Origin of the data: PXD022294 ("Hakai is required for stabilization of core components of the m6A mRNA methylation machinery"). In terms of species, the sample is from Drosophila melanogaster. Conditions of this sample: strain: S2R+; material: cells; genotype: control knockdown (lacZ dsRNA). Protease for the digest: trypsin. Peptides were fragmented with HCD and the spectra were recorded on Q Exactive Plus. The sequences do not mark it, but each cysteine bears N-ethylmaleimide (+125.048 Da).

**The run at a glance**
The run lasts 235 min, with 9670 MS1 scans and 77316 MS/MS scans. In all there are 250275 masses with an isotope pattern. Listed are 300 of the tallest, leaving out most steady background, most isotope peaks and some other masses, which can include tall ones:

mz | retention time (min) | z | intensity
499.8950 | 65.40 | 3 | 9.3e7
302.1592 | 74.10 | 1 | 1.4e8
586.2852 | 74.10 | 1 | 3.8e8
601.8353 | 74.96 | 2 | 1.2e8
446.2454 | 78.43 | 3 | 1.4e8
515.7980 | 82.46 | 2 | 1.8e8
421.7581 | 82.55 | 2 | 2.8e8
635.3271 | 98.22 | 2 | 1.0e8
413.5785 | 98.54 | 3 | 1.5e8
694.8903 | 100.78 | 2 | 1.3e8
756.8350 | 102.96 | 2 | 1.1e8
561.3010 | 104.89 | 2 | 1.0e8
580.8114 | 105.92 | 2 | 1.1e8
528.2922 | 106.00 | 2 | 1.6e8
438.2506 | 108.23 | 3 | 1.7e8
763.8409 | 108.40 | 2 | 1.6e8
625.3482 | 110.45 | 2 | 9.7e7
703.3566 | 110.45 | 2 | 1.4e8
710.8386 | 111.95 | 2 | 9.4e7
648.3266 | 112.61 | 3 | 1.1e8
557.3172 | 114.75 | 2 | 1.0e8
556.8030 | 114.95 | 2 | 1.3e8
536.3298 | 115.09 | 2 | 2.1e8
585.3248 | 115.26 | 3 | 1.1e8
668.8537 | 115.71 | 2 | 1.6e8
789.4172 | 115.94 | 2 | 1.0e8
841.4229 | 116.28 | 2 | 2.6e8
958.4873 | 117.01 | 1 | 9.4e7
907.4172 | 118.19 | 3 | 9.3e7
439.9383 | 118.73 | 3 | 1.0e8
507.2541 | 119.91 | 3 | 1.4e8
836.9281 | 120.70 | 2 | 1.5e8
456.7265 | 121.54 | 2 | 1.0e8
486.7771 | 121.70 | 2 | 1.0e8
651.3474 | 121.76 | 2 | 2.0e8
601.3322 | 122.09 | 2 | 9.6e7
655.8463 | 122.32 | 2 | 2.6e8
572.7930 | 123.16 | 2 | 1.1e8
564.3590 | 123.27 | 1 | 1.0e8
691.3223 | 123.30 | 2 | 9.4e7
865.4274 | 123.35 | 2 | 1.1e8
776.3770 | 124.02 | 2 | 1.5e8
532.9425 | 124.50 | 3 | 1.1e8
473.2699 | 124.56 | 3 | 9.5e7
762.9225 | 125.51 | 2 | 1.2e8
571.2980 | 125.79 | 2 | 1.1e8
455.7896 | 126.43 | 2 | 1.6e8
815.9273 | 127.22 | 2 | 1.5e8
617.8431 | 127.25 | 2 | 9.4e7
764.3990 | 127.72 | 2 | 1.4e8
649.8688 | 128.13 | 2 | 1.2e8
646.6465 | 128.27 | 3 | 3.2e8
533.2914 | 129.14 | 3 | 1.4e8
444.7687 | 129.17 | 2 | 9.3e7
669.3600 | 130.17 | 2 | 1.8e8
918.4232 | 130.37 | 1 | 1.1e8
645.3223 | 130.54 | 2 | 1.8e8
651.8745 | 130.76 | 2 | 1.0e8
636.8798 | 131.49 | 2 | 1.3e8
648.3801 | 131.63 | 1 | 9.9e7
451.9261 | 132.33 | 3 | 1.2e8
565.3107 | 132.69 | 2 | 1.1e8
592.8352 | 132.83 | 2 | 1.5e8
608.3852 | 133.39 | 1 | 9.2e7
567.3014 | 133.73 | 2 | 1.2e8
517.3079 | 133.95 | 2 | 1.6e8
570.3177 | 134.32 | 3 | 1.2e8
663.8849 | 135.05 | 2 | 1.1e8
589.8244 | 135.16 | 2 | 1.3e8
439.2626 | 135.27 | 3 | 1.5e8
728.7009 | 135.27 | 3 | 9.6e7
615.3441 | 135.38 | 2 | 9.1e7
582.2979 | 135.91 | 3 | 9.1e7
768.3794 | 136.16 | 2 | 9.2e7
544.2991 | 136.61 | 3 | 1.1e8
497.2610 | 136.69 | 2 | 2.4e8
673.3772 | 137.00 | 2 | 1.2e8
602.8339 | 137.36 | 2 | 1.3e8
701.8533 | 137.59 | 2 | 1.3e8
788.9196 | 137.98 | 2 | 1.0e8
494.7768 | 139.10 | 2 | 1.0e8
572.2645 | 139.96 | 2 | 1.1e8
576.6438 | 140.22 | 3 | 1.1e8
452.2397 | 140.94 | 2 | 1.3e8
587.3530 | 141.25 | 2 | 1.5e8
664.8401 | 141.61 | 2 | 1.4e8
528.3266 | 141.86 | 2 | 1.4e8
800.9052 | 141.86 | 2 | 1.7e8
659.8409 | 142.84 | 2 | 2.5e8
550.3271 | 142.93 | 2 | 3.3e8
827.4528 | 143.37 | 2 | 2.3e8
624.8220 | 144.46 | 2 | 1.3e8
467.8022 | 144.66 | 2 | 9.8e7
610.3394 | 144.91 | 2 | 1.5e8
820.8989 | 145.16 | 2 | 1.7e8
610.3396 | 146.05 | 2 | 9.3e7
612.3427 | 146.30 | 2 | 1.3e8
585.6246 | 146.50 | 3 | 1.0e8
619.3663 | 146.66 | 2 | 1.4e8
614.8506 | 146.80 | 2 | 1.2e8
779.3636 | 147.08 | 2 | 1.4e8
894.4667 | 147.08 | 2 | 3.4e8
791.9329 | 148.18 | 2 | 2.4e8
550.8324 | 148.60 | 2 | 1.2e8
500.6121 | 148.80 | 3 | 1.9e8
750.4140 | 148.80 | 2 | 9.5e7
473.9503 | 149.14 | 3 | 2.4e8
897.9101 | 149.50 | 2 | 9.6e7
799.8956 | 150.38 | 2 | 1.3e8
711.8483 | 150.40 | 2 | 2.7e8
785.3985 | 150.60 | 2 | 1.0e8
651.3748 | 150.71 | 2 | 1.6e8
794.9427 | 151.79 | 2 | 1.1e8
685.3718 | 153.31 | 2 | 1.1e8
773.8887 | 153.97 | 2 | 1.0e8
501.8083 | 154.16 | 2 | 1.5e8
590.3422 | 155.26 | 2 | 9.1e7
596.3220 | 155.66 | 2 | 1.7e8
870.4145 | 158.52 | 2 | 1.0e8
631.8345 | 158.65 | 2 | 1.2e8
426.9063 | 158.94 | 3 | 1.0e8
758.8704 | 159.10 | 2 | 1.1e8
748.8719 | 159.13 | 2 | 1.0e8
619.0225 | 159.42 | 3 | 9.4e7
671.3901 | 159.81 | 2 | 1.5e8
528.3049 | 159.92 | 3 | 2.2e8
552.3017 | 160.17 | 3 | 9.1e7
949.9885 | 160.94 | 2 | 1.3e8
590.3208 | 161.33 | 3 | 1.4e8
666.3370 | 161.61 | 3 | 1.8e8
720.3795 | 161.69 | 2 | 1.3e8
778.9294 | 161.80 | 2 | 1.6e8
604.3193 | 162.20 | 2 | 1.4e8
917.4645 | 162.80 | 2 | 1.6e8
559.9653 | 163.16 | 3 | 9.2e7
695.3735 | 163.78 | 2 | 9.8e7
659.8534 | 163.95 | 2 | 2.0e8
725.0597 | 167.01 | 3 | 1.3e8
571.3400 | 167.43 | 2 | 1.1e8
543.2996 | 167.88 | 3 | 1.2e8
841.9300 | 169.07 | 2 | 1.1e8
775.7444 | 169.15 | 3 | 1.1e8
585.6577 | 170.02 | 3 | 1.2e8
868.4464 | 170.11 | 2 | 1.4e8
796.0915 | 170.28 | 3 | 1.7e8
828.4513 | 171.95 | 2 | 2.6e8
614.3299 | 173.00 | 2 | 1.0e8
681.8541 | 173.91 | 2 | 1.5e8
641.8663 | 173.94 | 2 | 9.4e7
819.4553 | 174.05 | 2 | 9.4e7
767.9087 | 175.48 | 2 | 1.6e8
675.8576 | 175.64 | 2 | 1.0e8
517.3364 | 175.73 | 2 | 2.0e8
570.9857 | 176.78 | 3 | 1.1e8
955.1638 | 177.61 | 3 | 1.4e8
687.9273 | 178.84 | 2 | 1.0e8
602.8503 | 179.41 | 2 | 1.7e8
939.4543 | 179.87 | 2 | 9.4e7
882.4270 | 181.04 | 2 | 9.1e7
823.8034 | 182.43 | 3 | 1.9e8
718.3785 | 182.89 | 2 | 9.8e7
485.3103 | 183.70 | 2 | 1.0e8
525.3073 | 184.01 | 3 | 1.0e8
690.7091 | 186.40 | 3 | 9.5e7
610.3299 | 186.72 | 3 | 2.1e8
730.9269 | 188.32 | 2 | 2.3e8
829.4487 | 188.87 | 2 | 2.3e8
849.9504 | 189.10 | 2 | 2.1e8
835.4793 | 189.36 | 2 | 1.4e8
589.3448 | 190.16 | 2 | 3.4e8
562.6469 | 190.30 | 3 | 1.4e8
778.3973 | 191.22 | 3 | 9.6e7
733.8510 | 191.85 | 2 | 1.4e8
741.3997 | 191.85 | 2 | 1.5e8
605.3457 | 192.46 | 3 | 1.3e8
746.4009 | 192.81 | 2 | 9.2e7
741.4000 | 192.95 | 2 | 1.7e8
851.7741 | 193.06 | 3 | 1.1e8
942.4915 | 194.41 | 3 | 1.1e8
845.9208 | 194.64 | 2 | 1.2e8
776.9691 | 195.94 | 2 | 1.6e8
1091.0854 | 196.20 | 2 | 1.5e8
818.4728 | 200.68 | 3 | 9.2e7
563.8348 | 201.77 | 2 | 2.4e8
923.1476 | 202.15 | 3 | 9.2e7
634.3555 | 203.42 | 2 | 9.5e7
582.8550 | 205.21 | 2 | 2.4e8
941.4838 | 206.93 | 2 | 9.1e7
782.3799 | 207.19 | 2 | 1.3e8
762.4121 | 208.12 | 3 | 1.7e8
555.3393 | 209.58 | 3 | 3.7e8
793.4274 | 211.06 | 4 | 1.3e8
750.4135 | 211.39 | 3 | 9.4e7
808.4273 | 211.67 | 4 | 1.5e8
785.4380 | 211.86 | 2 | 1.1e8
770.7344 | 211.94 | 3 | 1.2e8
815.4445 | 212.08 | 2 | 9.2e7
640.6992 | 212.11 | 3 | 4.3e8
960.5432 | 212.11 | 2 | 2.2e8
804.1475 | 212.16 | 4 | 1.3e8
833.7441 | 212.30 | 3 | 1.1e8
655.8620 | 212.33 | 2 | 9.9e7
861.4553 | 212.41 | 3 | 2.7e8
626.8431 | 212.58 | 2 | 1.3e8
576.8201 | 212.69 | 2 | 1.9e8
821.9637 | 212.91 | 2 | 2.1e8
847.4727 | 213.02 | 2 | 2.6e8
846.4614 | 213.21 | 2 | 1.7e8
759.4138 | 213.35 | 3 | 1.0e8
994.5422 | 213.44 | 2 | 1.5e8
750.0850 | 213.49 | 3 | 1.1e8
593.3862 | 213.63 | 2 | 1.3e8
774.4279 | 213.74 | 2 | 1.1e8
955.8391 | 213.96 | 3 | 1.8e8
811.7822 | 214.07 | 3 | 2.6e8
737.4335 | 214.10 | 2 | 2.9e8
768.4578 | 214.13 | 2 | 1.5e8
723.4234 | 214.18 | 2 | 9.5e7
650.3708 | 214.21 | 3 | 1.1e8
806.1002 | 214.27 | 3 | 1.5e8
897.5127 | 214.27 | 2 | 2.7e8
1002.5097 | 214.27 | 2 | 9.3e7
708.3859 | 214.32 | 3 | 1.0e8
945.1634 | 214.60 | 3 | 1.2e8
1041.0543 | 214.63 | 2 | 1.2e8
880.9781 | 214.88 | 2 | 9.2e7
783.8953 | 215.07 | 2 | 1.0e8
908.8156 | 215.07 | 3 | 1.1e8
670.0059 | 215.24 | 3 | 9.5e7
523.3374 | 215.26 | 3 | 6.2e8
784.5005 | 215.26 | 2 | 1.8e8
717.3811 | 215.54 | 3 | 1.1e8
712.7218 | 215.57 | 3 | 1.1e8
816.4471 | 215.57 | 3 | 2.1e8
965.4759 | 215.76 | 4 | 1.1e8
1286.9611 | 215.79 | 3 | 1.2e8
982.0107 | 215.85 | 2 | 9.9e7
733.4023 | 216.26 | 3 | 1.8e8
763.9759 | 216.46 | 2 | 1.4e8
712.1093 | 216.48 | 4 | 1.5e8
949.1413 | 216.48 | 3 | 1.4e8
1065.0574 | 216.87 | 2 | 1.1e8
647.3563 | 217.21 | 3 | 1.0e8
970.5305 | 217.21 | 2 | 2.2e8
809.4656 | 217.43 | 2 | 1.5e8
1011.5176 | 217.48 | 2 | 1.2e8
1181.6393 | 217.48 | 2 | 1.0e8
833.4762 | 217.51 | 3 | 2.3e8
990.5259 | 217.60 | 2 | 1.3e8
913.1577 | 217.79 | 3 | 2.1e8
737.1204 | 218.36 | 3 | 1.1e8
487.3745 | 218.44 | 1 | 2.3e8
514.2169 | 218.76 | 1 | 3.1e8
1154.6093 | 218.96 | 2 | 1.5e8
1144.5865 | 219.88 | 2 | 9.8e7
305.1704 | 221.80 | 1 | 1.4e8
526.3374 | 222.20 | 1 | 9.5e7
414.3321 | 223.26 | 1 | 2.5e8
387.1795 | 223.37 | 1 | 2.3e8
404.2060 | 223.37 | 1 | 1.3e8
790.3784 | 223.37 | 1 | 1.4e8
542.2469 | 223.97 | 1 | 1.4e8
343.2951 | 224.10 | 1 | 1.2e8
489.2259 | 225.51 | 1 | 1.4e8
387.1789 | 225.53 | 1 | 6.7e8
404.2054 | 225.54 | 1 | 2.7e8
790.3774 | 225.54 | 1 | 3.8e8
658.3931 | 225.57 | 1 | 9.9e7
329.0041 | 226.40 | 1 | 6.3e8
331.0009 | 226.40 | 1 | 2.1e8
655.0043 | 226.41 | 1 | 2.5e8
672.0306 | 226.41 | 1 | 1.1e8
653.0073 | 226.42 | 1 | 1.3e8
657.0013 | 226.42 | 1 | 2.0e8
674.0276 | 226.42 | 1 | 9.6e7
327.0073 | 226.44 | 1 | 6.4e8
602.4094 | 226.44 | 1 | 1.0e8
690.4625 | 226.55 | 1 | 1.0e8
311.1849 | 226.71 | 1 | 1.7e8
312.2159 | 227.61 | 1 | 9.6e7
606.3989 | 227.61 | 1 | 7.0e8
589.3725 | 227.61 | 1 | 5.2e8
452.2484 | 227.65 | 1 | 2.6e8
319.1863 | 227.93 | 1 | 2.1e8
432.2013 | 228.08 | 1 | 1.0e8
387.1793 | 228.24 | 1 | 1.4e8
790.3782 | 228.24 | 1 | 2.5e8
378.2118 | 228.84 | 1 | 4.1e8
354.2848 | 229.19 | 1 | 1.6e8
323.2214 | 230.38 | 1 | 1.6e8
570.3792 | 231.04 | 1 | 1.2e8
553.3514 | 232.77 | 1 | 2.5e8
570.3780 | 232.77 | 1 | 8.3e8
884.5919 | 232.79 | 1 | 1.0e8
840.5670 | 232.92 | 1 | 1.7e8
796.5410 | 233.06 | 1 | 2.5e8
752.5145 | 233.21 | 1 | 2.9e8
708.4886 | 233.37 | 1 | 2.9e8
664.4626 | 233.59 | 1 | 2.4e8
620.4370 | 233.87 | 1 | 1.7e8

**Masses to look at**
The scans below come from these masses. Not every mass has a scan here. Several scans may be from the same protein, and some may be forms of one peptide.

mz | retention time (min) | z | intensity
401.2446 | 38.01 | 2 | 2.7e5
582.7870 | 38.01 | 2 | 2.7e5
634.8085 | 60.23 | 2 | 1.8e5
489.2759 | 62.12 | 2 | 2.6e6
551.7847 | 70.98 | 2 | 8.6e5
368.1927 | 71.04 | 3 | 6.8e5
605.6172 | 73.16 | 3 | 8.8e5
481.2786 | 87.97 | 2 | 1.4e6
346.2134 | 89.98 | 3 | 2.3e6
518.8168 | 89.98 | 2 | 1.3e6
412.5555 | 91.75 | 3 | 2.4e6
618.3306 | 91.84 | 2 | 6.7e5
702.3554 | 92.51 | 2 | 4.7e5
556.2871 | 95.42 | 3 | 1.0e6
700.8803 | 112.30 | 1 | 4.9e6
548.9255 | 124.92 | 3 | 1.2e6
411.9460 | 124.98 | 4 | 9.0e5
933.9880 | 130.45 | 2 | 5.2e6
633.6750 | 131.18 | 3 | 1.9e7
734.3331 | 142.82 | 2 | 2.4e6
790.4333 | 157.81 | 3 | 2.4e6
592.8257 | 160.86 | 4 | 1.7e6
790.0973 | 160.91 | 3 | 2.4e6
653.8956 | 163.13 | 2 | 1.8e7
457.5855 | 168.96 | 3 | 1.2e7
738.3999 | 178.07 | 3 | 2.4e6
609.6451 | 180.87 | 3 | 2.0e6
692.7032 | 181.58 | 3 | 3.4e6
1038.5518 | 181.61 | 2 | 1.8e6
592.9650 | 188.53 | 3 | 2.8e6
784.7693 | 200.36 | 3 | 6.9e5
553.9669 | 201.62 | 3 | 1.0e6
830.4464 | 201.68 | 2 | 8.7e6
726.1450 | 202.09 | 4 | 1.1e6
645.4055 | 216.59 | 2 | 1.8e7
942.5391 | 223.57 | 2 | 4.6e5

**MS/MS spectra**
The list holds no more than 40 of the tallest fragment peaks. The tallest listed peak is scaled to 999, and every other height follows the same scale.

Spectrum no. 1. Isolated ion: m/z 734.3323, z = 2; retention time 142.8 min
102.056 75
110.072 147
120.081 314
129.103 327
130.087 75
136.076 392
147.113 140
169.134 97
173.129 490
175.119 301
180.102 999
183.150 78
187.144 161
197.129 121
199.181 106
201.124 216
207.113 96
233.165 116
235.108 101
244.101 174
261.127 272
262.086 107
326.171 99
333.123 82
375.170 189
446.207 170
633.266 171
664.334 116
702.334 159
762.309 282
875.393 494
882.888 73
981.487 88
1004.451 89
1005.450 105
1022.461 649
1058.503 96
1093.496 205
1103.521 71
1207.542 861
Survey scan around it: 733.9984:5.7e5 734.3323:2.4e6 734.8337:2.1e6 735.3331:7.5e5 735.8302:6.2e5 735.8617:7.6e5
Peptide candidates:
#1 LM(ox)NAFLECTER (confidence 99%)
Fragment annotation: 175.119 (y(1)), 633.266 (y(4)), 762.309 (y(5)), 875.393 (y(6)), 1022.461 (y(7)), 1093.496 (y(8)), 1207.542 (y(9)), 261.127 (b(2)), 375.170 (b(3)), 446.207 (b(4)), 1004.451 (y(7)-H2O), 197.129 (b(2)-CH4SO), 702.334 (precursor-CH4SO(2+)), 262.086 (internal-M(ox)N), 333.123 (internal-M(ox)NA), 102.056 (imm. E), 120.081 (imm. F), 1005.450 (y(7)-H2O isotope)

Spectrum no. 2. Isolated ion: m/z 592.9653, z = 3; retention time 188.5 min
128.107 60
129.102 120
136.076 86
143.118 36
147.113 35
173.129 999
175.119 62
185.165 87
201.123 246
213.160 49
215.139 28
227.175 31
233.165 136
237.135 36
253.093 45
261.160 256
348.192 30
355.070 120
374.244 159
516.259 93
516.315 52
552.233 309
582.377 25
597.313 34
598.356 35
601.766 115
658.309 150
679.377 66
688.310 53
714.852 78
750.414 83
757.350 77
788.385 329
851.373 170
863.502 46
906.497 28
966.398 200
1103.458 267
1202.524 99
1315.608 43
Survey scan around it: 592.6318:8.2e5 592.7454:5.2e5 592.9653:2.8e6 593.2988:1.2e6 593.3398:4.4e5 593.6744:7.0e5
Peptide candidates: no reliable match

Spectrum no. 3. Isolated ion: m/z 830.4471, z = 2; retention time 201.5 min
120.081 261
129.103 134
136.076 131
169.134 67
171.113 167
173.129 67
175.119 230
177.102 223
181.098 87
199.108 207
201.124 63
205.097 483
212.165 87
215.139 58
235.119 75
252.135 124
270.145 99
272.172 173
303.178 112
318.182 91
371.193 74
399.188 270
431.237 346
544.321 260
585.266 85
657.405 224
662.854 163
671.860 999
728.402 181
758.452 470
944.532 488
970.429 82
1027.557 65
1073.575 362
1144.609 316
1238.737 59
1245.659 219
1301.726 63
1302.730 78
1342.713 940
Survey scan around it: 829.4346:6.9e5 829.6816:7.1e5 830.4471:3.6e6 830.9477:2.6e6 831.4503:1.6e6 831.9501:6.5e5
Peptide candidates:
#1 GFLPTAEWTLIQQR (confidence 99%)
Fragment annotation: 175.119 (y(1)), 303.178 (y(2)), 431.237 (y(3)), 544.321 (y(4)), 657.405 (y(5)), 758.452 (y(6)), 944.532 (y(7)), 1073.575 (y(8)), 1144.609 (y(9)), 1245.659 (y(10)), 1342.713 (y(11)), 671.860 (y(11)(2+)), 728.402 (y(12)(2+)), 205.097 (b(2)), 318.182 (b(3)), 662.854 (y(11)-H2O(2+)), 177.102 (a(2)), 171.113 (internal-PT-CO), 181.098 (internal-PT-H2O), 199.108 (internal-PT), 215.139 (internal-TL), 252.135 (internal-PTA-H2O), 270.145 (internal-PTA), 399.188 (internal-PTAE), 585.266 (internal-PTAEW), 120.081 (imm. F)

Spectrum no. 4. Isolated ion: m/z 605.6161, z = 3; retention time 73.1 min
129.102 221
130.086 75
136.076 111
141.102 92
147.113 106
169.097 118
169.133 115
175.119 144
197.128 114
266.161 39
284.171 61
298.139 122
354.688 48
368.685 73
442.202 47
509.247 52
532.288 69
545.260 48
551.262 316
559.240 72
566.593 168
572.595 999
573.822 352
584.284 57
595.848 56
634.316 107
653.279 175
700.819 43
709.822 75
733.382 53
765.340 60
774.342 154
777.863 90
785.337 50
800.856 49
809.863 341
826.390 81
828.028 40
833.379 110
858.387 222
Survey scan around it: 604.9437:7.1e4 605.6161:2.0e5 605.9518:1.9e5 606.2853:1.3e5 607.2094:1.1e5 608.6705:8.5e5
Peptide candidates: not identified

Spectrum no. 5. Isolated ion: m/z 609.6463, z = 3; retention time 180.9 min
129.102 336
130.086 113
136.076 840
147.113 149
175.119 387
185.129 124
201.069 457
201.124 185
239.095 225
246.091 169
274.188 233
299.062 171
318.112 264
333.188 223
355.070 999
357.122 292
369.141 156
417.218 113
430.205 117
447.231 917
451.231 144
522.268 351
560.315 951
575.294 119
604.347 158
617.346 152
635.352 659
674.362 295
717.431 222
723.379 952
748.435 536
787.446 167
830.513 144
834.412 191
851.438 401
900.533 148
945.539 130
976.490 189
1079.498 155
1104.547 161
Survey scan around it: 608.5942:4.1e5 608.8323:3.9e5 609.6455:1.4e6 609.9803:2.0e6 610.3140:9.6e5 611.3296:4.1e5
Peptide candidates:
#1 ELHAALLCQYLNGTR (confidence 99%)
Fragment annotation: 175.119 (y(1)), 333.188 (y(3)), 447.231 (y(4)), 560.315 (y(5)), 723.379 (y(6)), 851.438 (y(7)), 1079.498 (y(8)), 451.231 (b(4)), 522.268 (b(5)), 635.352 (b(6)), 748.435 (b(7)), 976.490 (b(8)), 1104.547 (b(9)), 430.205 (y(4)-NH3), 834.412 (y(7)-NH3), 417.218 (y(7)-H2O(2+)), 617.346 (b(6)-H2O), 185.129 (internal-AL), 357.122 (internal-CQ), 136.076 (imm. Y)

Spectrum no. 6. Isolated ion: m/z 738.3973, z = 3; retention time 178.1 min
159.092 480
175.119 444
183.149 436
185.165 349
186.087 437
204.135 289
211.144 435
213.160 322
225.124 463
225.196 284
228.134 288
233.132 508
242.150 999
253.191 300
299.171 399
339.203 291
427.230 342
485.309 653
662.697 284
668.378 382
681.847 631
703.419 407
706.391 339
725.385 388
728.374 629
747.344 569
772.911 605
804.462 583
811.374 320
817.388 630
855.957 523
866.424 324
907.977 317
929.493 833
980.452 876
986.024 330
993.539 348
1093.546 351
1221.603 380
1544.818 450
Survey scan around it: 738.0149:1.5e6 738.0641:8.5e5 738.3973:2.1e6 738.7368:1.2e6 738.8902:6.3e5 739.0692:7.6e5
Peptide candidates:
#1 LQGQLQPLIQIYGEM(ox)VTHK with an M+1 precursor (confidence 90%)
Fragment annotation: 817.388 (y(7)), 980.452 (y(8)), 1093.546 (y(9)), 1221.603 (y(10)), 1544.818 (y(13)), 772.911 (y(13)(2+)), 986.024 (y(17)(2+)), 242.150 (b(2)), 299.171 (b(3)), 427.230 (b(4)), 668.378 (b(6)), 225.124 (b(2)-NH3), 339.203 (internal-LQP)

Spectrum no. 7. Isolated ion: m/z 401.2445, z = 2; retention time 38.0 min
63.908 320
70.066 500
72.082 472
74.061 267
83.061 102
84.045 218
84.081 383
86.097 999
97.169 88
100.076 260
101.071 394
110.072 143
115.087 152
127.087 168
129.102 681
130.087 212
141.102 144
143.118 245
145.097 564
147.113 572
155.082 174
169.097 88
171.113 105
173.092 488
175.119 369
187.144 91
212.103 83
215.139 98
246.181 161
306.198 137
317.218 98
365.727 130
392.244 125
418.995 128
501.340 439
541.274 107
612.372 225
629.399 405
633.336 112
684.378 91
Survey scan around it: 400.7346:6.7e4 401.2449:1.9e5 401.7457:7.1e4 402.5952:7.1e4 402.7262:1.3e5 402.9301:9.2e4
Peptide candidates:
#1 ATQALAVK (confidence 99%)
Fragment annotation: 147.113 (y(1)), 246.181 (y(2)), 317.218 (y(3)), 501.340 (y(5)), 629.399 (y(6)), 365.727 (y(7)(2+)), 173.092 (b(2)), 129.102 (y(1)-H2O), 130.087 (y(1)-NH3), 612.372 (y(6)-NH3), 155.082 (b(2)-H2O), 145.097 (a(2)), 392.244 (precursor-H2O(2+)), 143.118 (internal-AV-CO), 171.113 (internal-AV), 72.082 (imm. V), 74.061 (imm. T), 84.045 (imm. Q-NH3), 84.081 (imm. K-NH3), 86.097 (imm. L/I), 101.071 (imm. Q)

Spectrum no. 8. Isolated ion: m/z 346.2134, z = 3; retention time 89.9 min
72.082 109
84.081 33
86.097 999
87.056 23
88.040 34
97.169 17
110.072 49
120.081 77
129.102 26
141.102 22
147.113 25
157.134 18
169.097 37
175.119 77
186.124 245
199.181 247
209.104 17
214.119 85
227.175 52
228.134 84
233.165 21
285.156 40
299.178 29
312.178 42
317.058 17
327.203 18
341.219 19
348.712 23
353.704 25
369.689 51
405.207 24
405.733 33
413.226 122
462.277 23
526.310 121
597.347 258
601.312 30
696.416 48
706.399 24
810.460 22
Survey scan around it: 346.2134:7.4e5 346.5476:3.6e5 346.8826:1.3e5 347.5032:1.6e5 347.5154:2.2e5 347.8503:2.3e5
Peptide candidates:
#1 LLNVALTHR (confidence 99%)
Fragment annotation: 175.119 (y(1)), 312.178 (y(2)), 413.226 (y(3)), 526.310 (y(4)), 597.347 (y(5)), 299.178 (y(5)(2+)), 696.416 (y(6)), 348.712 (y(6)(2+)), 810.460 (y(7)), 405.733 (y(7)(2+)), 462.277 (y(8)(2+)), 227.175 (b(2)), 341.219 (b(3)), 199.181 (a(2)), 186.124 (internal-NV-CO), 214.119 (internal-NV), 228.134 (internal-LN), 285.156 (internal-NVA), 327.203 (internal-LNV), 72.082 (imm. V), 86.097 (imm. L/I), 87.056 (imm. N), 110.072 (imm. H)

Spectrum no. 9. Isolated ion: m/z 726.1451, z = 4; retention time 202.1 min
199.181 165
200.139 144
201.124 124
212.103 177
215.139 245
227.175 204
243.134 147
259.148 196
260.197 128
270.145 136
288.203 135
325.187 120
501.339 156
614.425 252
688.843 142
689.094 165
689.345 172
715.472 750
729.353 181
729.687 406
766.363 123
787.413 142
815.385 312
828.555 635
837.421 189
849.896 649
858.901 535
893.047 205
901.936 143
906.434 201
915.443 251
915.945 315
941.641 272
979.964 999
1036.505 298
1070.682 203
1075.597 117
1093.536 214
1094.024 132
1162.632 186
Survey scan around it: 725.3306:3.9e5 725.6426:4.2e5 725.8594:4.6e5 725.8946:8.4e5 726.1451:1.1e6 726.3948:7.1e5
Peptide candidates:
#1 KHNQSLEPHLNDSESIEILTLQLLK with an M+2 precursor (confidence 90%)
Fragment annotation: 260.197 (y(2)), 501.339 (y(4)), 614.425 (y(5)), 715.472 (y(6)), 828.555 (y(7)), 941.641 (y(8)), 1070.682 (y(9)), 837.421 (b(7)), 815.385 (b(14)(2+)), 858.901 (b(15)(2+)), 915.443 (b(16)(2+)), 979.964 (b(17)(2+)), 1036.505 (b(18)(2+)), 849.896 (b(15)-H2O(2+)), 906.434 (b(16)-H2O(2+)), 199.181 (internal-IL-CO), 201.124 (internal-SL), 215.139 (internal-LT), 227.175 (internal-IL), 243.134 (internal-LE), 915.945 (b(16)(2+) isotope)

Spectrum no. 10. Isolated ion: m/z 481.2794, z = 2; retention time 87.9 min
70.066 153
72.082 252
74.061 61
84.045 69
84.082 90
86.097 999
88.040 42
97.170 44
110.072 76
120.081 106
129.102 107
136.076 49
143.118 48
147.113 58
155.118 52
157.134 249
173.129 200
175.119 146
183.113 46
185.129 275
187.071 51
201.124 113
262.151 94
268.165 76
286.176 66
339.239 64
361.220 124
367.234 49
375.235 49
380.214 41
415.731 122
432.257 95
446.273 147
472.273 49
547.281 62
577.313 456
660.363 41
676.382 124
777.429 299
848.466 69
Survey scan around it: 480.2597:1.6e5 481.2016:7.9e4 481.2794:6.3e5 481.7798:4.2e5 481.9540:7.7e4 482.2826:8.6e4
Peptide candidates:
#1 LATVMATVR (confidence 99%)
Fragment annotation: 175.119 (y(1)), 375.235 (y(3)), 446.273 (y(4)), 577.313 (y(5)), 676.382 (y(6)), 777.429 (y(7)), 848.466 (y(8)), 185.129 (b(2)), 286.176 (b(3)), 380.214 (y(7)-H2O(2+)), 415.731 (y(8)-H2O(2+)), 268.165 (b(3)-H2O), 367.234 (b(4)-H2O), 157.134 (a(2)), 472.273 (precursor-H2O(2+)), 173.129 (internal-TV-CO), 183.113 (internal-TV-H2O), 201.124 (internal-TV), 72.082 (imm. V), 74.061 (imm. T), 86.097 (imm. L/I)

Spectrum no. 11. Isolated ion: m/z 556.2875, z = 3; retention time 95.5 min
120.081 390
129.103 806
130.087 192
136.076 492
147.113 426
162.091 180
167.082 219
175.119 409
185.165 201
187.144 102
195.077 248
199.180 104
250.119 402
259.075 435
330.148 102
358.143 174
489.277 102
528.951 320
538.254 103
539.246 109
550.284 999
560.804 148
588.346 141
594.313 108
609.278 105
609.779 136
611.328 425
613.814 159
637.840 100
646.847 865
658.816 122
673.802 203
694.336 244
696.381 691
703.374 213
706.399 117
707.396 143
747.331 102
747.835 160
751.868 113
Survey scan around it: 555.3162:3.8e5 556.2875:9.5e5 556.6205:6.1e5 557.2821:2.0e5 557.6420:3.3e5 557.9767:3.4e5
Peptide candidates:
#1 QM(ox)VATERPTTLFEK (confidence 90%)
Fragment annotation: 147.113 (y(1)), 560.804 (y(9)(2+)), 611.328 (y(10)(2+)), 646.847 (y(11)(2+)), 696.381 (y(12)(2+)), 129.103 (y(1)-H2O), 130.087 (y(1)-NH3), 637.840 (y(11)-H2O(2+)), 259.075 (b(2)-NH3), 358.143 (b(3)-NH3), 613.814 (b(11)-H2O(2+)), 751.868 (b(13)-H2O(2+)), 550.284 (precursor-H2O(3+)), 120.081 (imm. F)

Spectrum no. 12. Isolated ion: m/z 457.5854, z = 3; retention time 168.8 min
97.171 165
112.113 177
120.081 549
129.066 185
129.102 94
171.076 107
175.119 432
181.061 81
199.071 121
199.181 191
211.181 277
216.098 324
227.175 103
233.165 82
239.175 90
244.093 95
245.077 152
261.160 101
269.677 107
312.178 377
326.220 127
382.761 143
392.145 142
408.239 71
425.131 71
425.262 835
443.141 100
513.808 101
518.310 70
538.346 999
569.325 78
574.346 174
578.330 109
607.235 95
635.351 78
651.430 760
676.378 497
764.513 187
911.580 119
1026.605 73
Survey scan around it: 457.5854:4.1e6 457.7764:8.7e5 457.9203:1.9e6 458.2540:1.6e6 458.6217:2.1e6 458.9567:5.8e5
Peptide candidates:
#1 TNEDFLLLLHR (confidence 99%)
Fragment annotation: 175.119 (y(1)), 312.178 (y(2)), 425.262 (y(3)), 538.346 (y(4)), 269.677 (y(4)(2+)), 651.430 (y(5)), 326.220 (y(5)(2+)), 764.513 (y(6)), 382.761 (y(6)(2+)), 911.580 (y(7)), 1026.605 (y(8)), 513.808 (y(8)(2+)), 578.330 (y(9)(2+)), 635.351 (y(10)(2+)), 216.098 (b(2)), 607.235 (b(5)), 408.239 (y(3)-NH3), 261.160 (y(4)-NH3(2+)), 569.325 (y(9)-H2O(2+)), 199.071 (b(2)-NH3), 443.141 (b(4)-NH3), 199.181 (internal-LL-CO), 227.175 (internal-LL), 244.093 (internal-NE), 245.077 (internal-ED), 392.145 (internal-EDF), 120.081 (imm. F)

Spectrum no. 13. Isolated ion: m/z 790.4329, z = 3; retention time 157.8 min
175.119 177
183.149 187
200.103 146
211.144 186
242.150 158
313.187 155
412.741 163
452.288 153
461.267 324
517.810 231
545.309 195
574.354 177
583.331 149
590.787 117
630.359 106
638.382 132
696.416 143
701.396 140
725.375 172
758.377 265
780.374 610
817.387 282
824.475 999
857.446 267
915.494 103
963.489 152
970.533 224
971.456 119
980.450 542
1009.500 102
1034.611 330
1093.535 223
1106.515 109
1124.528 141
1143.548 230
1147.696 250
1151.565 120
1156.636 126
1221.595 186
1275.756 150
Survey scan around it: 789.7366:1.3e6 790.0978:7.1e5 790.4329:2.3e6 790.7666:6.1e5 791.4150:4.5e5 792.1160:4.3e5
Peptide candidates:
#1 RLQGQLQPLIQIYGEM(ox)VTHK with an M+1 precursor (confidence 90%)
Fragment annotation: 817.387 (y(7)), 980.450 (y(8)), 1093.535 (y(9)), 1221.595 (y(10)), 583.331 (b(5)), 696.416 (b(6)), 824.475 (b(7)), 412.741 (b(7)(2+)), 461.267 (b(8)(2+)), 1034.611 (b(9)), 517.810 (b(9)(2+)), 1147.696 (b(10)), 574.354 (b(10)(2+)), 1275.756 (b(11)), 638.382 (b(11)(2+)), 183.149 (internal-PL-CO), 211.144 (internal-PL), 242.150 (internal-LQ), 452.288 (internal-LQPL)

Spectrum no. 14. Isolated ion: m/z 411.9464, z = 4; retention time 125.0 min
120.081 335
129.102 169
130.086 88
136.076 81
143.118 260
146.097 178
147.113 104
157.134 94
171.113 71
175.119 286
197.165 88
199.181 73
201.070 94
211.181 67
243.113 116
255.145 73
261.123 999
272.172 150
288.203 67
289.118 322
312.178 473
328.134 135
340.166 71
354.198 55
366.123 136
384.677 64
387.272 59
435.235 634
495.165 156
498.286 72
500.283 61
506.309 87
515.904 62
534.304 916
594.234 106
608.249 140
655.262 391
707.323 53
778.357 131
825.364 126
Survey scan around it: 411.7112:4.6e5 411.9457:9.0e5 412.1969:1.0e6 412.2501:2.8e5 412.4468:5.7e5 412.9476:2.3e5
Peptide candidates:
#1 VCHELIGICDHR (confidence 99%)
Fragment annotation: 175.119 (y(1)), 312.178 (y(2)), 655.262 (y(4)), 384.677 (y(5)(2+)), 825.364 (y(6)), 515.904 (y(11)(3+)), 328.134 (b(2)), 594.234 (b(4)), 707.323 (b(5)), 495.165 (internal-CHE), 608.249 (internal-CHEL)

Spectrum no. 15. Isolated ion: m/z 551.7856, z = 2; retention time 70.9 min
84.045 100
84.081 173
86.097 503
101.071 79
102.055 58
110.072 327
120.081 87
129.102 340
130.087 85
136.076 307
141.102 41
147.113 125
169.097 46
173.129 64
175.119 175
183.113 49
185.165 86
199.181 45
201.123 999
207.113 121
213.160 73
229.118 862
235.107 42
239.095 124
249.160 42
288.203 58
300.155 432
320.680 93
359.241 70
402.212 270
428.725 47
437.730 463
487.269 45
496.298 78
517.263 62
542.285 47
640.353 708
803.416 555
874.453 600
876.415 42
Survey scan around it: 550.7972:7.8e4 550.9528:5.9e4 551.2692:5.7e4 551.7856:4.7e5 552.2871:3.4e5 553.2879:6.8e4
Peptide candidates:
#1 DLAYSGHALR (confidence 99%)
Fragment annotation: 175.119 (y(1)), 288.203 (y(2)), 359.241 (y(3)), 496.298 (y(4)), 640.353 (y(6)), 320.680 (y(6)(2+)), 803.416 (y(7)), 402.212 (y(7)(2+)), 874.453 (y(8)), 437.730 (y(8)(2+)), 229.118 (b(2)), 300.155 (b(3)), 428.725 (y(8)-H2O(2+)), 201.123 (a(2)), 207.113 (internal-AY-CO), 235.107 (internal-AY), 86.097 (imm. L/I), 110.072 (imm. H), 136.076 (imm. Y)

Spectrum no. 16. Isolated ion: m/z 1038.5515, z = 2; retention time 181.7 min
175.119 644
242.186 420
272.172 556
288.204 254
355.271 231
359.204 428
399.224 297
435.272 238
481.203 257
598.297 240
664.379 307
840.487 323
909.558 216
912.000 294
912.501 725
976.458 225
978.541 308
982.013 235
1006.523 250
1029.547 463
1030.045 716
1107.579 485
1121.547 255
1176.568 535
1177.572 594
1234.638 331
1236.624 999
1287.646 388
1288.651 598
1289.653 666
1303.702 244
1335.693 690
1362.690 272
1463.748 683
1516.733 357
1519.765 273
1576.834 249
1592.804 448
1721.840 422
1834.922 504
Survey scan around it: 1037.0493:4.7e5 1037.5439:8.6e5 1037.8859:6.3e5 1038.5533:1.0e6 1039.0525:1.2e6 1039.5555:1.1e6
Peptide candidates:
#1 LKLEEQVEENSLTQFLR (confidence 99%)
Fragment annotation: 175.119 (y(1)), 288.204 (y(2)), 435.272 (y(3)), 664.379 (y(5)), 978.541 (y(8)), 1107.579 (y(9)), 1236.624 (y(10)), 1335.693 (y(11)), 1463.748 (y(12)), 1592.804 (y(13)), 1721.840 (y(14)), 1834.922 (y(15)), 982.013 (y(16)(2+)), 242.186 (b(2)), 355.271 (b(3)), 840.487 (b(7)), 598.297 (b(10)-NH3(2+)), 1029.547 (precursor-H2O(2+)), 1030.045 (precursor-NH3(2+))

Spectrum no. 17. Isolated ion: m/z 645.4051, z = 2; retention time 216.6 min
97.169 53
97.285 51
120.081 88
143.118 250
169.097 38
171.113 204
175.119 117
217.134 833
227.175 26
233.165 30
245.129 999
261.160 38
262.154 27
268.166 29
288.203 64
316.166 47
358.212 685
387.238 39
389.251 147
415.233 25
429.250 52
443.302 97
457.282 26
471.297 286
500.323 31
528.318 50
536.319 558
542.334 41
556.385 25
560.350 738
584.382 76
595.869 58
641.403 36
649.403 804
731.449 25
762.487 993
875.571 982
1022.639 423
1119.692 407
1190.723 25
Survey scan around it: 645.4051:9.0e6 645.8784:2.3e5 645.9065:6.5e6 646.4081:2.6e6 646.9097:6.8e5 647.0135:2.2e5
Peptide candidates:
#1 VAPFLLIFTIR (confidence 99%)
Fragment annotation: 175.119 (y(1)), 288.203 (y(2)), 389.251 (y(3)), 536.319 (y(4)), 649.403 (y(5)), 762.487 (y(6)), 875.571 (y(7)), 1022.639 (y(8)), 1119.692 (y(9)), 560.350 (y(9)(2+)), 1190.723 (y(10)), 595.869 (y(10)(2+)), 171.113 (b(2)), 268.166 (b(3)), 415.233 (b(4)), 528.318 (b(5)), 641.403 (b(6)), 143.118 (a(2)), 387.238 (a(4)), 500.323 (a(5)), 169.097 (internal-AP), 217.134 (internal-PF-CO), 227.175 (internal-LL), 233.165 (internal-FL-CO), 245.129 (internal-PF), 261.160 (internal-FL), 316.166 (internal-APF), 358.212 (internal-PFL), 429.250 (internal-APFL), 471.297 (internal-PFLL), 584.382 (internal-PFLLI), 731.449 (internal-PFLLIF), 120.081 (imm. F)

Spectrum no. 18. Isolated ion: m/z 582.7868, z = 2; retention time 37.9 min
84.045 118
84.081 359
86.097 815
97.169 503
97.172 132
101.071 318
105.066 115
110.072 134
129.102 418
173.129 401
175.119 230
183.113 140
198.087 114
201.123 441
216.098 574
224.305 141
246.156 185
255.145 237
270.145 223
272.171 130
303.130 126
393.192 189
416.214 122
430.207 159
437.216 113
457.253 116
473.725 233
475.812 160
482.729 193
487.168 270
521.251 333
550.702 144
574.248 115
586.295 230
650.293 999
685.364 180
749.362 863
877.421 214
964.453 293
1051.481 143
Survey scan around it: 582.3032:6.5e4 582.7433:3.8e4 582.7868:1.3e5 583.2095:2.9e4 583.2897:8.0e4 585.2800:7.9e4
Peptide candidates:
#1 LSSQVEQM(ox)AR (confidence 99%)
Fragment annotation: 175.119 (y(1)), 246.156 (y(2)), 393.192 (y(3)), 521.251 (y(4)), 650.293 (y(5)), 749.362 (y(6)), 877.421 (y(7)), 964.453 (y(8)), 482.729 (y(8)(2+)), 1051.481 (y(9)), 201.123 (b(2)), 416.214 (b(4)), 457.253 (y(4)-CH4SO), 586.295 (y(5)-CH4SO), 685.364 (y(6)-CH4SO), 430.207 (y(7)-H2O(2+)), 473.725 (y(8)-H2O(2+)), 183.113 (b(2)-H2O), 270.145 (b(3)-H2O), 173.129 (a(2)), 198.087 (internal-SQ-H2O), 216.098 (internal-SQ), 303.130 (internal-SSQ), 84.045 (imm. E-H2O), 86.097 (imm. L/I), 101.071 (imm. Q)

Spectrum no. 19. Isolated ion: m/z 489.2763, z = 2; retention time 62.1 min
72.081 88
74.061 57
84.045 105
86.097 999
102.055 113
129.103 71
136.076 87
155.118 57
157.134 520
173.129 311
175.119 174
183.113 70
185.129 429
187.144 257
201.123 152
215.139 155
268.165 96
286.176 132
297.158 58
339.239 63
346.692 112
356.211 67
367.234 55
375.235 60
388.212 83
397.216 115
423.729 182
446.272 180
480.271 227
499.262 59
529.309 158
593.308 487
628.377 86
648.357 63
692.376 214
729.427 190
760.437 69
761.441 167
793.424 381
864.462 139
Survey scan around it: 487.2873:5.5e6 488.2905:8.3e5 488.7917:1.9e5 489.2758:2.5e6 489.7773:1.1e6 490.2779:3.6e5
Relative to scan 10, the neutral mass is about 15.99 Da heavier. The peaks in common include that scan's b(2), b(3), y(1), y(3) and y(4). Moved by the same mass: scan 10's y(5) to 593.308, y(6) to 692.376, y(7) to 793.424, y(8) to 864.462.
Peptide candidates:
#1 LATVM(ox)ATVR (confidence 99%)
Fragment annotation: 175.119 (y(1)), 375.235 (y(3)), 446.272 (y(4)), 593.308 (y(5)), 297.158 (y(5)(2+)), 692.376 (y(6)), 346.692 (y(6)(2+)), 793.424 (y(7)), 397.216 (y(7)(2+)), 864.462 (y(8)), 185.129 (b(2)), 286.176 (b(3)), 529.309 (y(5)-CH4SO), 628.377 (y(6)-CH4SO), 729.427 (y(7)-CH4SO), 388.212 (y(7)-H2O(2+)), 423.729 (y(8)-H2O(2+)), 268.165 (b(3)-H2O), 367.234 (b(4)-H2O), 157.134 (a(2)), 480.271 (precursor-H2O(2+)), 173.129 (internal-TV-CO), 183.113 (internal-TV-H2O), 201.123 (internal-TV), 72.081 (imm. V), 74.061 (imm. T), 86.097 (imm. L/I)

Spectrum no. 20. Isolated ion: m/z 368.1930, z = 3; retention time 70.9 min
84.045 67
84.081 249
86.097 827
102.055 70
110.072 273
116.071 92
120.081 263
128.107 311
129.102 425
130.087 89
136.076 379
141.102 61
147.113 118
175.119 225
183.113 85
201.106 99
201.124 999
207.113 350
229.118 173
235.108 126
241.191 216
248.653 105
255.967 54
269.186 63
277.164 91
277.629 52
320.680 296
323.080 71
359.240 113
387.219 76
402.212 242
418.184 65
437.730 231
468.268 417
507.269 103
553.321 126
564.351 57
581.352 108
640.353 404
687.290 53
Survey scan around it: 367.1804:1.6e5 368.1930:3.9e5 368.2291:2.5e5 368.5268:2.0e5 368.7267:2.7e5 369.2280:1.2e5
Same neutral mass as scan 15, in a different charge state and at about the same time. The peaks in common include that scan's b(2), y(1), y(3), y(6), y(6)(2+), y(7)(2+) and y(8)(2+).
Peptide candidates:
#1 DLAYSGHALR (confidence 99%)
Fragment annotation: 175.119 (y(1)), 359.240 (y(3)), 248.653 (y(4)(2+)), 553.321 (y(5)), 277.164 (y(5)(2+)), 640.353 (y(6)), 320.680 (y(6)(2+)), 402.212 (y(7)(2+)), 437.730 (y(8)(2+)), 229.118 (b(2)), 201.124 (a(2)), 207.113 (internal-AY-CO), 235.108 (internal-AY), 86.097 (imm. L/I), 110.072 (imm. H), 136.076 (imm. Y)

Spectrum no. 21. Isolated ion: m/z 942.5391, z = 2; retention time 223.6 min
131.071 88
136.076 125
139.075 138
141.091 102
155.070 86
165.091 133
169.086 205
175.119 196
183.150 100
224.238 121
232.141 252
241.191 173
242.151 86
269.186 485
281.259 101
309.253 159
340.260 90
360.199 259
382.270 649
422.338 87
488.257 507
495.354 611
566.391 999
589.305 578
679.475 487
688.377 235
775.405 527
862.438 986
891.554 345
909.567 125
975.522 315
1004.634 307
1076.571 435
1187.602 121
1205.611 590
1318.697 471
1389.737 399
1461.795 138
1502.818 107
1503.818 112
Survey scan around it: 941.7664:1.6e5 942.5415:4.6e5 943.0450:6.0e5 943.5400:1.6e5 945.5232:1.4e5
Peptide candidates:
#1 (ac)-LLLLAIETLSSVTGAQGR (confidence 85%)
Fragment annotation: 175.119 (y(1)), 232.141 (y(2)), 360.199 (y(3)), 488.257 (y(5)), 589.305 (y(6)), 688.377 (y(7)), 775.405 (y(8)), 862.438 (y(9)), 975.522 (y(10)), 1076.571 (y(11)), 1205.611 (y(12)), 1318.697 (y(13)), 1389.737 (y(14)), 1502.818 (y(15)), 269.186 (b(2)), 382.270 (b(3)), 495.354 (b(4)), 566.391 (b(5)), 679.475 (b(6)), 909.567 (b(8)), 1187.602 (y(12)-H2O), 891.554 (b(8)-H2O), 1004.634 (b(9)-H2O), 241.191 (a(2)), 340.260 (internal-LLL), 1503.818 (y(15) isotope)

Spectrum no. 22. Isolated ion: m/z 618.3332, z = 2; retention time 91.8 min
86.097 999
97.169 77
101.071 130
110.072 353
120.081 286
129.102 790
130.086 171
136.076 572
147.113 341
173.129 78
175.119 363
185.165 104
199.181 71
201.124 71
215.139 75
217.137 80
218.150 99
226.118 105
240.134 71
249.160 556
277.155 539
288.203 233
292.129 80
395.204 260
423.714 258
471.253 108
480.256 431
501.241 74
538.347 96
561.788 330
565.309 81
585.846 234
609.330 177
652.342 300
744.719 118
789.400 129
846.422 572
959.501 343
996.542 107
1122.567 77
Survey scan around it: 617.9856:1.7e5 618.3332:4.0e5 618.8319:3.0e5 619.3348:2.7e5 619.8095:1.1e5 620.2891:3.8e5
Peptide candidates:
#1 IYIGHSLNYR (confidence 99%)
Fragment annotation: 175.119 (y(1)), 565.309 (y(4)), 652.342 (y(5)), 789.400 (y(6)), 395.204 (y(6)(2+)), 846.422 (y(7)), 423.714 (y(7)(2+)), 959.501 (y(8)), 480.256 (y(8)(2+)), 1122.567 (y(9)), 561.788 (y(9)(2+)), 277.155 (b(2)), 471.253 (y(8)-H2O(2+)), 249.160 (a(2)), 609.330 (precursor-H2O(2+)), 173.129 (internal-SL-CO), 201.124 (internal-SL), 86.097 (imm. L/I), 110.072 (imm. H), 136.076 (imm. Y)

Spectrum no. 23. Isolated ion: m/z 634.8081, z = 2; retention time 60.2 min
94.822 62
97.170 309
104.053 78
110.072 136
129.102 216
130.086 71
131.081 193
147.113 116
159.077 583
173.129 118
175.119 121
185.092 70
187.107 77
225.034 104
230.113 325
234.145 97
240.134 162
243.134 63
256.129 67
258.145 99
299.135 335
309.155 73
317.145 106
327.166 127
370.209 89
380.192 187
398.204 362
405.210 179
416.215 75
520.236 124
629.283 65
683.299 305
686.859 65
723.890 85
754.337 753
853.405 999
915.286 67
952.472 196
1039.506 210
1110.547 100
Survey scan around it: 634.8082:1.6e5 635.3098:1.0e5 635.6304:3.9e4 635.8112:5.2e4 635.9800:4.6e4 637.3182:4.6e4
Peptide candidates:
#1 SAASVVAYDGNSK (confidence 99%)
Fragment annotation: 147.113 (y(1)), 234.145 (y(2)), 405.210 (y(4)), 520.236 (y(5)), 683.299 (y(6)), 754.337 (y(7)), 853.405 (y(8)), 952.472 (y(9)), 1039.506 (y(10)), 1110.547 (y(11)), 159.077 (b(2)), 230.113 (b(3)), 317.145 (b(4)), 416.215 (b(5)), 129.102 (y(1)-H2O), 130.086 (y(1)-NH3), 299.135 (b(4)-H2O), 398.204 (b(5)-H2O), 131.081 (a(2)), 187.107 (internal-SV), 240.134 (internal-ASV-H2O), 258.145 (internal-ASV)

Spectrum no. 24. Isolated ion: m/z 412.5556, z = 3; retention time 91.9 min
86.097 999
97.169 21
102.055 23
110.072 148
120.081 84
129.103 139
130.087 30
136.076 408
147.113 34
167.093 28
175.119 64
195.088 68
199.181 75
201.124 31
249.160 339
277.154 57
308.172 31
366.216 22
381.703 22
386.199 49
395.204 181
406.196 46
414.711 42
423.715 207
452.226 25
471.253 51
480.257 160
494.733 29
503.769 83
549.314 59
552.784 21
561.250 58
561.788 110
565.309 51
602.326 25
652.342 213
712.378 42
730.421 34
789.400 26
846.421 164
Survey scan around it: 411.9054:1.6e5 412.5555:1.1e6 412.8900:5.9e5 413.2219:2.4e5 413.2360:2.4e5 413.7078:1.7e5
Same neutral mass as scan 22, in a different charge state and at about the same time. Recurring here: scan 22's y(4), y(5), y(6), y(6)(2+), y(7), y(7)(2+), y(8)(2+) and y(9)(2+).
Peptide candidates:
#1 IYIGHSLNYR (confidence 99%)
Fragment annotation: 175.119 (y(1)), 452.226 (y(3)), 565.309 (y(4)), 652.342 (y(5)), 789.400 (y(6)), 395.204 (y(6)(2+)), 846.421 (y(7)), 423.715 (y(7)(2+)), 480.257 (y(8)(2+)), 561.788 (y(9)(2+)), 277.154 (b(2)), 386.199 (y(6)-H2O(2+)), 414.711 (y(7)-H2O(2+)), 471.253 (y(8)-H2O(2+)), 552.784 (y(9)-H2O(2+)), 249.160 (a(2)), 167.093 (internal-GH-CO), 195.088 (internal-GH), 201.124 (internal-SL), 308.172 (internal-IGH), 86.097 (imm. L/I), 110.072 (imm. H), 136.076 (imm. Y)

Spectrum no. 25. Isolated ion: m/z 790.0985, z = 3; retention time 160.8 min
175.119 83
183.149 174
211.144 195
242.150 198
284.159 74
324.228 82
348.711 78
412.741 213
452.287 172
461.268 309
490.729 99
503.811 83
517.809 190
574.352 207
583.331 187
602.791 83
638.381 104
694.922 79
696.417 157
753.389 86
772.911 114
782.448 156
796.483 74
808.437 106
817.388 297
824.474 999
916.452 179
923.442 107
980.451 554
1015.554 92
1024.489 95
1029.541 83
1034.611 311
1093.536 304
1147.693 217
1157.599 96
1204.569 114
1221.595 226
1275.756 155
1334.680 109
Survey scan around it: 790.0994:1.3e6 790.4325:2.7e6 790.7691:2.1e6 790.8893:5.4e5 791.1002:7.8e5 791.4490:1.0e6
Peptide candidates:
#1 RLQGQLQPLIQIYGEM(ox)VTHK (confidence 90%)
Fragment annotation: 817.388 (y(7)), 980.451 (y(8)), 490.729 (y(8)(2+)), 1093.536 (y(9)), 1221.595 (y(10)), 1334.680 (y(11)), 772.911 (y(13)(2+)), 583.331 (b(5)), 696.417 (b(6)), 348.711 (b(6)(2+)), 824.474 (b(7)), 412.741 (b(7)(2+)), 461.268 (b(8)(2+)), 1034.611 (b(9)), 517.809 (b(9)(2+)), 1147.693 (b(10)), 574.352 (b(10)(2+)), 1275.756 (b(11)), 638.381 (b(11)(2+)), 694.922 (b(12)(2+)), 753.389 (y(7)-CH4SO), 916.452 (y(8)-CH4SO), 1029.541 (y(9)-CH4SO), 1157.599 (y(10)-CH4SO), 1204.569 (y(10)-NH3), 602.791 (y(10)-NH3(2+)), 796.483 (a(7)), 183.149 (internal-PL-CO), 211.144 (internal-PL), 242.150 (internal-LQ), 324.228 (internal-PLI), 452.287 (internal-LQPL)

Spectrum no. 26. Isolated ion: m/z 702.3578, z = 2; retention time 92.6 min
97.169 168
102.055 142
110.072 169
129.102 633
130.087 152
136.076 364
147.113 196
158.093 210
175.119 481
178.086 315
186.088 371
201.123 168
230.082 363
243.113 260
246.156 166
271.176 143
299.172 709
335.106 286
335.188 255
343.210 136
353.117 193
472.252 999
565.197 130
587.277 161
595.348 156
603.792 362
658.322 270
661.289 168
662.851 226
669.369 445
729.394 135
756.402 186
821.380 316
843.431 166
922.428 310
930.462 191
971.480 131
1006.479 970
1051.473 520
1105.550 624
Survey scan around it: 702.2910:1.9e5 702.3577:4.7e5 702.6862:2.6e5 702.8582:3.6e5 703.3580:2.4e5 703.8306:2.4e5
Peptide candidates:
#1 NALVGSGATETLDR (confidence 90%)
Fragment annotation: 175.119 (y(1)), 1006.479 (y(10)), 1105.550 (y(11)), 186.088 (b(2)), 299.172 (b(3)), 158.093 (a(2)), 271.176 (a(3)), 102.055 (imm. E)

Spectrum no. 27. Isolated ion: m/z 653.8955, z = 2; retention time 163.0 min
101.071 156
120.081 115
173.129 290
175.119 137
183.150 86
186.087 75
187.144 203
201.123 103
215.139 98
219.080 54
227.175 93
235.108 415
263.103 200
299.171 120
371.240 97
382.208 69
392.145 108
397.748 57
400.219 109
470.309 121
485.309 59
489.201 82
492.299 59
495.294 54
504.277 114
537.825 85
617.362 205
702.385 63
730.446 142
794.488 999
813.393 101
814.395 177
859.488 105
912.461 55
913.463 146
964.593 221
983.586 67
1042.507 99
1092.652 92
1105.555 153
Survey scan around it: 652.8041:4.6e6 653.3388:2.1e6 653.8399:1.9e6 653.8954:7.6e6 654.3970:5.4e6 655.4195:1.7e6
Peptide candidates:
#1 TLQGLPLAQLPR (confidence 99%)
Fragment annotation: 175.119 (y(1)), 397.748 (y(7)(2+)), 964.593 (y(9)), 1092.652 (y(10)), 215.139 (b(2)), 400.219 (b(4)), 382.208 (b(4)-H2O), 495.294 (b(5)-H2O), 187.144 (a(2)), 299.171 (internal-LQG), 101.071 (imm. Q)
Likely co-fragmented peptide: DFEVCDVPVR/2 at m/z 652.30, with 263.103 (b(2)), 371.240 (y(3)), 392.145 (b(3)), 470.309 (y(4)), 813.393 (y(6)), 912.461 (y(7))

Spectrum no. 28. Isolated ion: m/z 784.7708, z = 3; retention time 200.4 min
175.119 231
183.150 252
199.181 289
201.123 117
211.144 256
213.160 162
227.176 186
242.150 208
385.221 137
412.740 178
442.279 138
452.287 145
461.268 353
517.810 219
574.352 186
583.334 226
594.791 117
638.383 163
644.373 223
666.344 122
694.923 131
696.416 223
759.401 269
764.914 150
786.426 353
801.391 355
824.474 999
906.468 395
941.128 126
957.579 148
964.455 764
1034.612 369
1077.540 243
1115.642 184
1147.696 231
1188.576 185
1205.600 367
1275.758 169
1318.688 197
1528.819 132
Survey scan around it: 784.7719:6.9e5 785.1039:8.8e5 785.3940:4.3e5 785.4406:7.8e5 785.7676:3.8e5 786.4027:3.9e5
Against scan 25, this peptide measures about 15.98 Da lighter. The peaks in common include scan 25's b(8)(2+), b(9), b(9)(2+), b(10), b(10)(2+), b(11), b(11)(2+) and b(12)(2+). Moved by the same mass: that scan's y(7) to 801.391, y(8) to 964.455, y(9) to 1077.540, y(10) to 1205.600, y(11) to 1318.688.
Peptide candidates:
#1 RLQGQLQPLIQIYGEMVTHK (confidence 90%)
Fragment annotation: 385.221 (y(3)), 801.391 (y(7)), 964.455 (y(8)), 1077.540 (y(9)), 1205.600 (y(10)), 1318.688 (y(11)), 1528.819 (y(13)), 764.914 (y(13)(2+)), 583.334 (b(5)), 696.416 (b(6)), 824.474 (b(7)), 412.740 (b(7)(2+)), 461.268 (b(8)(2+)), 1034.612 (b(9)), 517.810 (b(9)(2+)), 1147.696 (b(10)), 574.352 (b(10)(2+)), 1275.758 (b(11)), 638.383 (b(11)(2+)), 694.923 (b(12)(2+)), 1188.576 (y(10)-NH3), 594.791 (y(10)-NH3(2+)), 183.150 (internal-PL-CO), 199.181 (internal-LI-CO), 201.123 (internal-VT), 211.144 (internal-PL), 227.176 (internal-LI), 242.150 (internal-LQ), 452.287 (internal-LQPL)

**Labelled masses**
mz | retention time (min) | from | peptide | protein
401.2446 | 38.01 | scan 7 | ATQALAVK | LD21943p (Q9I7Z8)
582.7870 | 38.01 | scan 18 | LSSQVEQM(ox)AR | LD21943p (Q9I7Z8)
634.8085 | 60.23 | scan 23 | SAASVVAYDGNSK | Lasp
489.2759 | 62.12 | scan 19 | LATVM(ox)ATVR | LD21943p (Q9I7Z8)
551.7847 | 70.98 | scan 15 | DLAYSGHALR | LD21943p (Q9I7Z8)
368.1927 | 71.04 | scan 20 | DLAYSGHALR | LD21943p (Q9I7Z8)
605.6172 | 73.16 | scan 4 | unlabelled | -
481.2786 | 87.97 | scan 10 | LATVMATVR | LD21943p (Q9I7Z8)
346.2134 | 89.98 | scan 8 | LLNVALTHR | LD21943p (Q9I7Z8)
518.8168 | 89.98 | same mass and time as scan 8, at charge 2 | LLNVALTHR | LD21943p (Q9I7Z8)
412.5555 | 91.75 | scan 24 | IYIGHSLNYR | LD21943p (Q9I7Z8)
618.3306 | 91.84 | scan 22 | IYIGHSLNYR | LD21943p (Q9I7Z8)
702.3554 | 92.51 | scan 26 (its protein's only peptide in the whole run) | NALVGSGATETLDR | pyd (rests on one peptide)
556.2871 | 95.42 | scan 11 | QM(ox)VATERPTTLFEK | LD21943p (Q9I7Z8)
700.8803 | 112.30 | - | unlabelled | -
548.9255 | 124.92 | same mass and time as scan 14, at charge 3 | VCHELIGICDHR | LD21943p (Q9I7Z8)
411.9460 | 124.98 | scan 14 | VCHELIGICDHR | LD21943p (Q9I7Z8)
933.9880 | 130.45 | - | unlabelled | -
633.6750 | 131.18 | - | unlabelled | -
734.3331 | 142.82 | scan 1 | LM(ox)NAFLECTER | LD21943p (Q9I7Z8)
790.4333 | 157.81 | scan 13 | RLQGQLQPLIQIYGEM(ox)VTHK with an M+1 precursor | LD21943p (Q9I7Z8)
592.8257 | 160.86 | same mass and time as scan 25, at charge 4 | RLQGQLQPLIQIYGEM(ox)VTHK | LD21943p (Q9I7Z8)
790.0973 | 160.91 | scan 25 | RLQGQLQPLIQIYGEM(ox)VTHK | LD21943p (Q9I7Z8)
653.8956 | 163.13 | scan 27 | TLQGLPLAQLPR | LD21943p (Q9I7Z8)
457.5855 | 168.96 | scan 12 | TNEDFLLLLHR | LD21943p (Q9I7Z8)
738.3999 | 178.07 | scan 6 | LQGQLQPLIQIYGEM(ox)VTHK with an M+1 precursor | LD21943p (Q9I7Z8)
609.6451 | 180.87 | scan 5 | ELHAALLCQYLNGTR | LD21943p (Q9I7Z8)
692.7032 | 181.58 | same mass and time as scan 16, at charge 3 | LKLEEQVEENSLTQFLR | LD21943p (Q9I7Z8)
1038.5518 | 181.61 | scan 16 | LKLEEQVEENSLTQFLR | LD21943p (Q9I7Z8)
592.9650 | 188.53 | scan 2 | unlabelled | -
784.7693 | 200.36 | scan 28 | RLQGQLQPLIQIYGEMVTHK | LD21943p (Q9I7Z8)
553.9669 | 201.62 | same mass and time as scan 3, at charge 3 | GFLPTAEWTLIQQR | LD21943p (Q9I7Z8)
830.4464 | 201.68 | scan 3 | GFLPTAEWTLIQQR | LD21943p (Q9I7Z8)
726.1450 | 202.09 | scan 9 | KHNQSLEPHLNDSESIEILTLQLLK with an M+2 precursor | LD21943p (Q9I7Z8)
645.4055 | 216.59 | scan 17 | VAPFLLIFTIR | LD21943p (Q9I7Z8)
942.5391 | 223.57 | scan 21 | (ac)-LLLLAIETLSSVTGAQGR | LD21943p (Q9I7Z8)

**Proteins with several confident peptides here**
- Scans 1, 3, 5, 6, 7, 8, 9, 10, 11, 12, 13, 14, 15, 16, 17, 18, 19, 20, 21, 22, 24, 25, 27 and 28: 19 peptides of LD21943p (CG13372, Q9I7Z8). These scans cover residues 506-520, 559-569, 596-609, 673-697, 716-732, 752-763, 876-913, 1011-1020, 1027-1035, 1086-1106, 1159-1168, 1282-1298, 1300-1324 and 1332-1343 of its 1377 residues.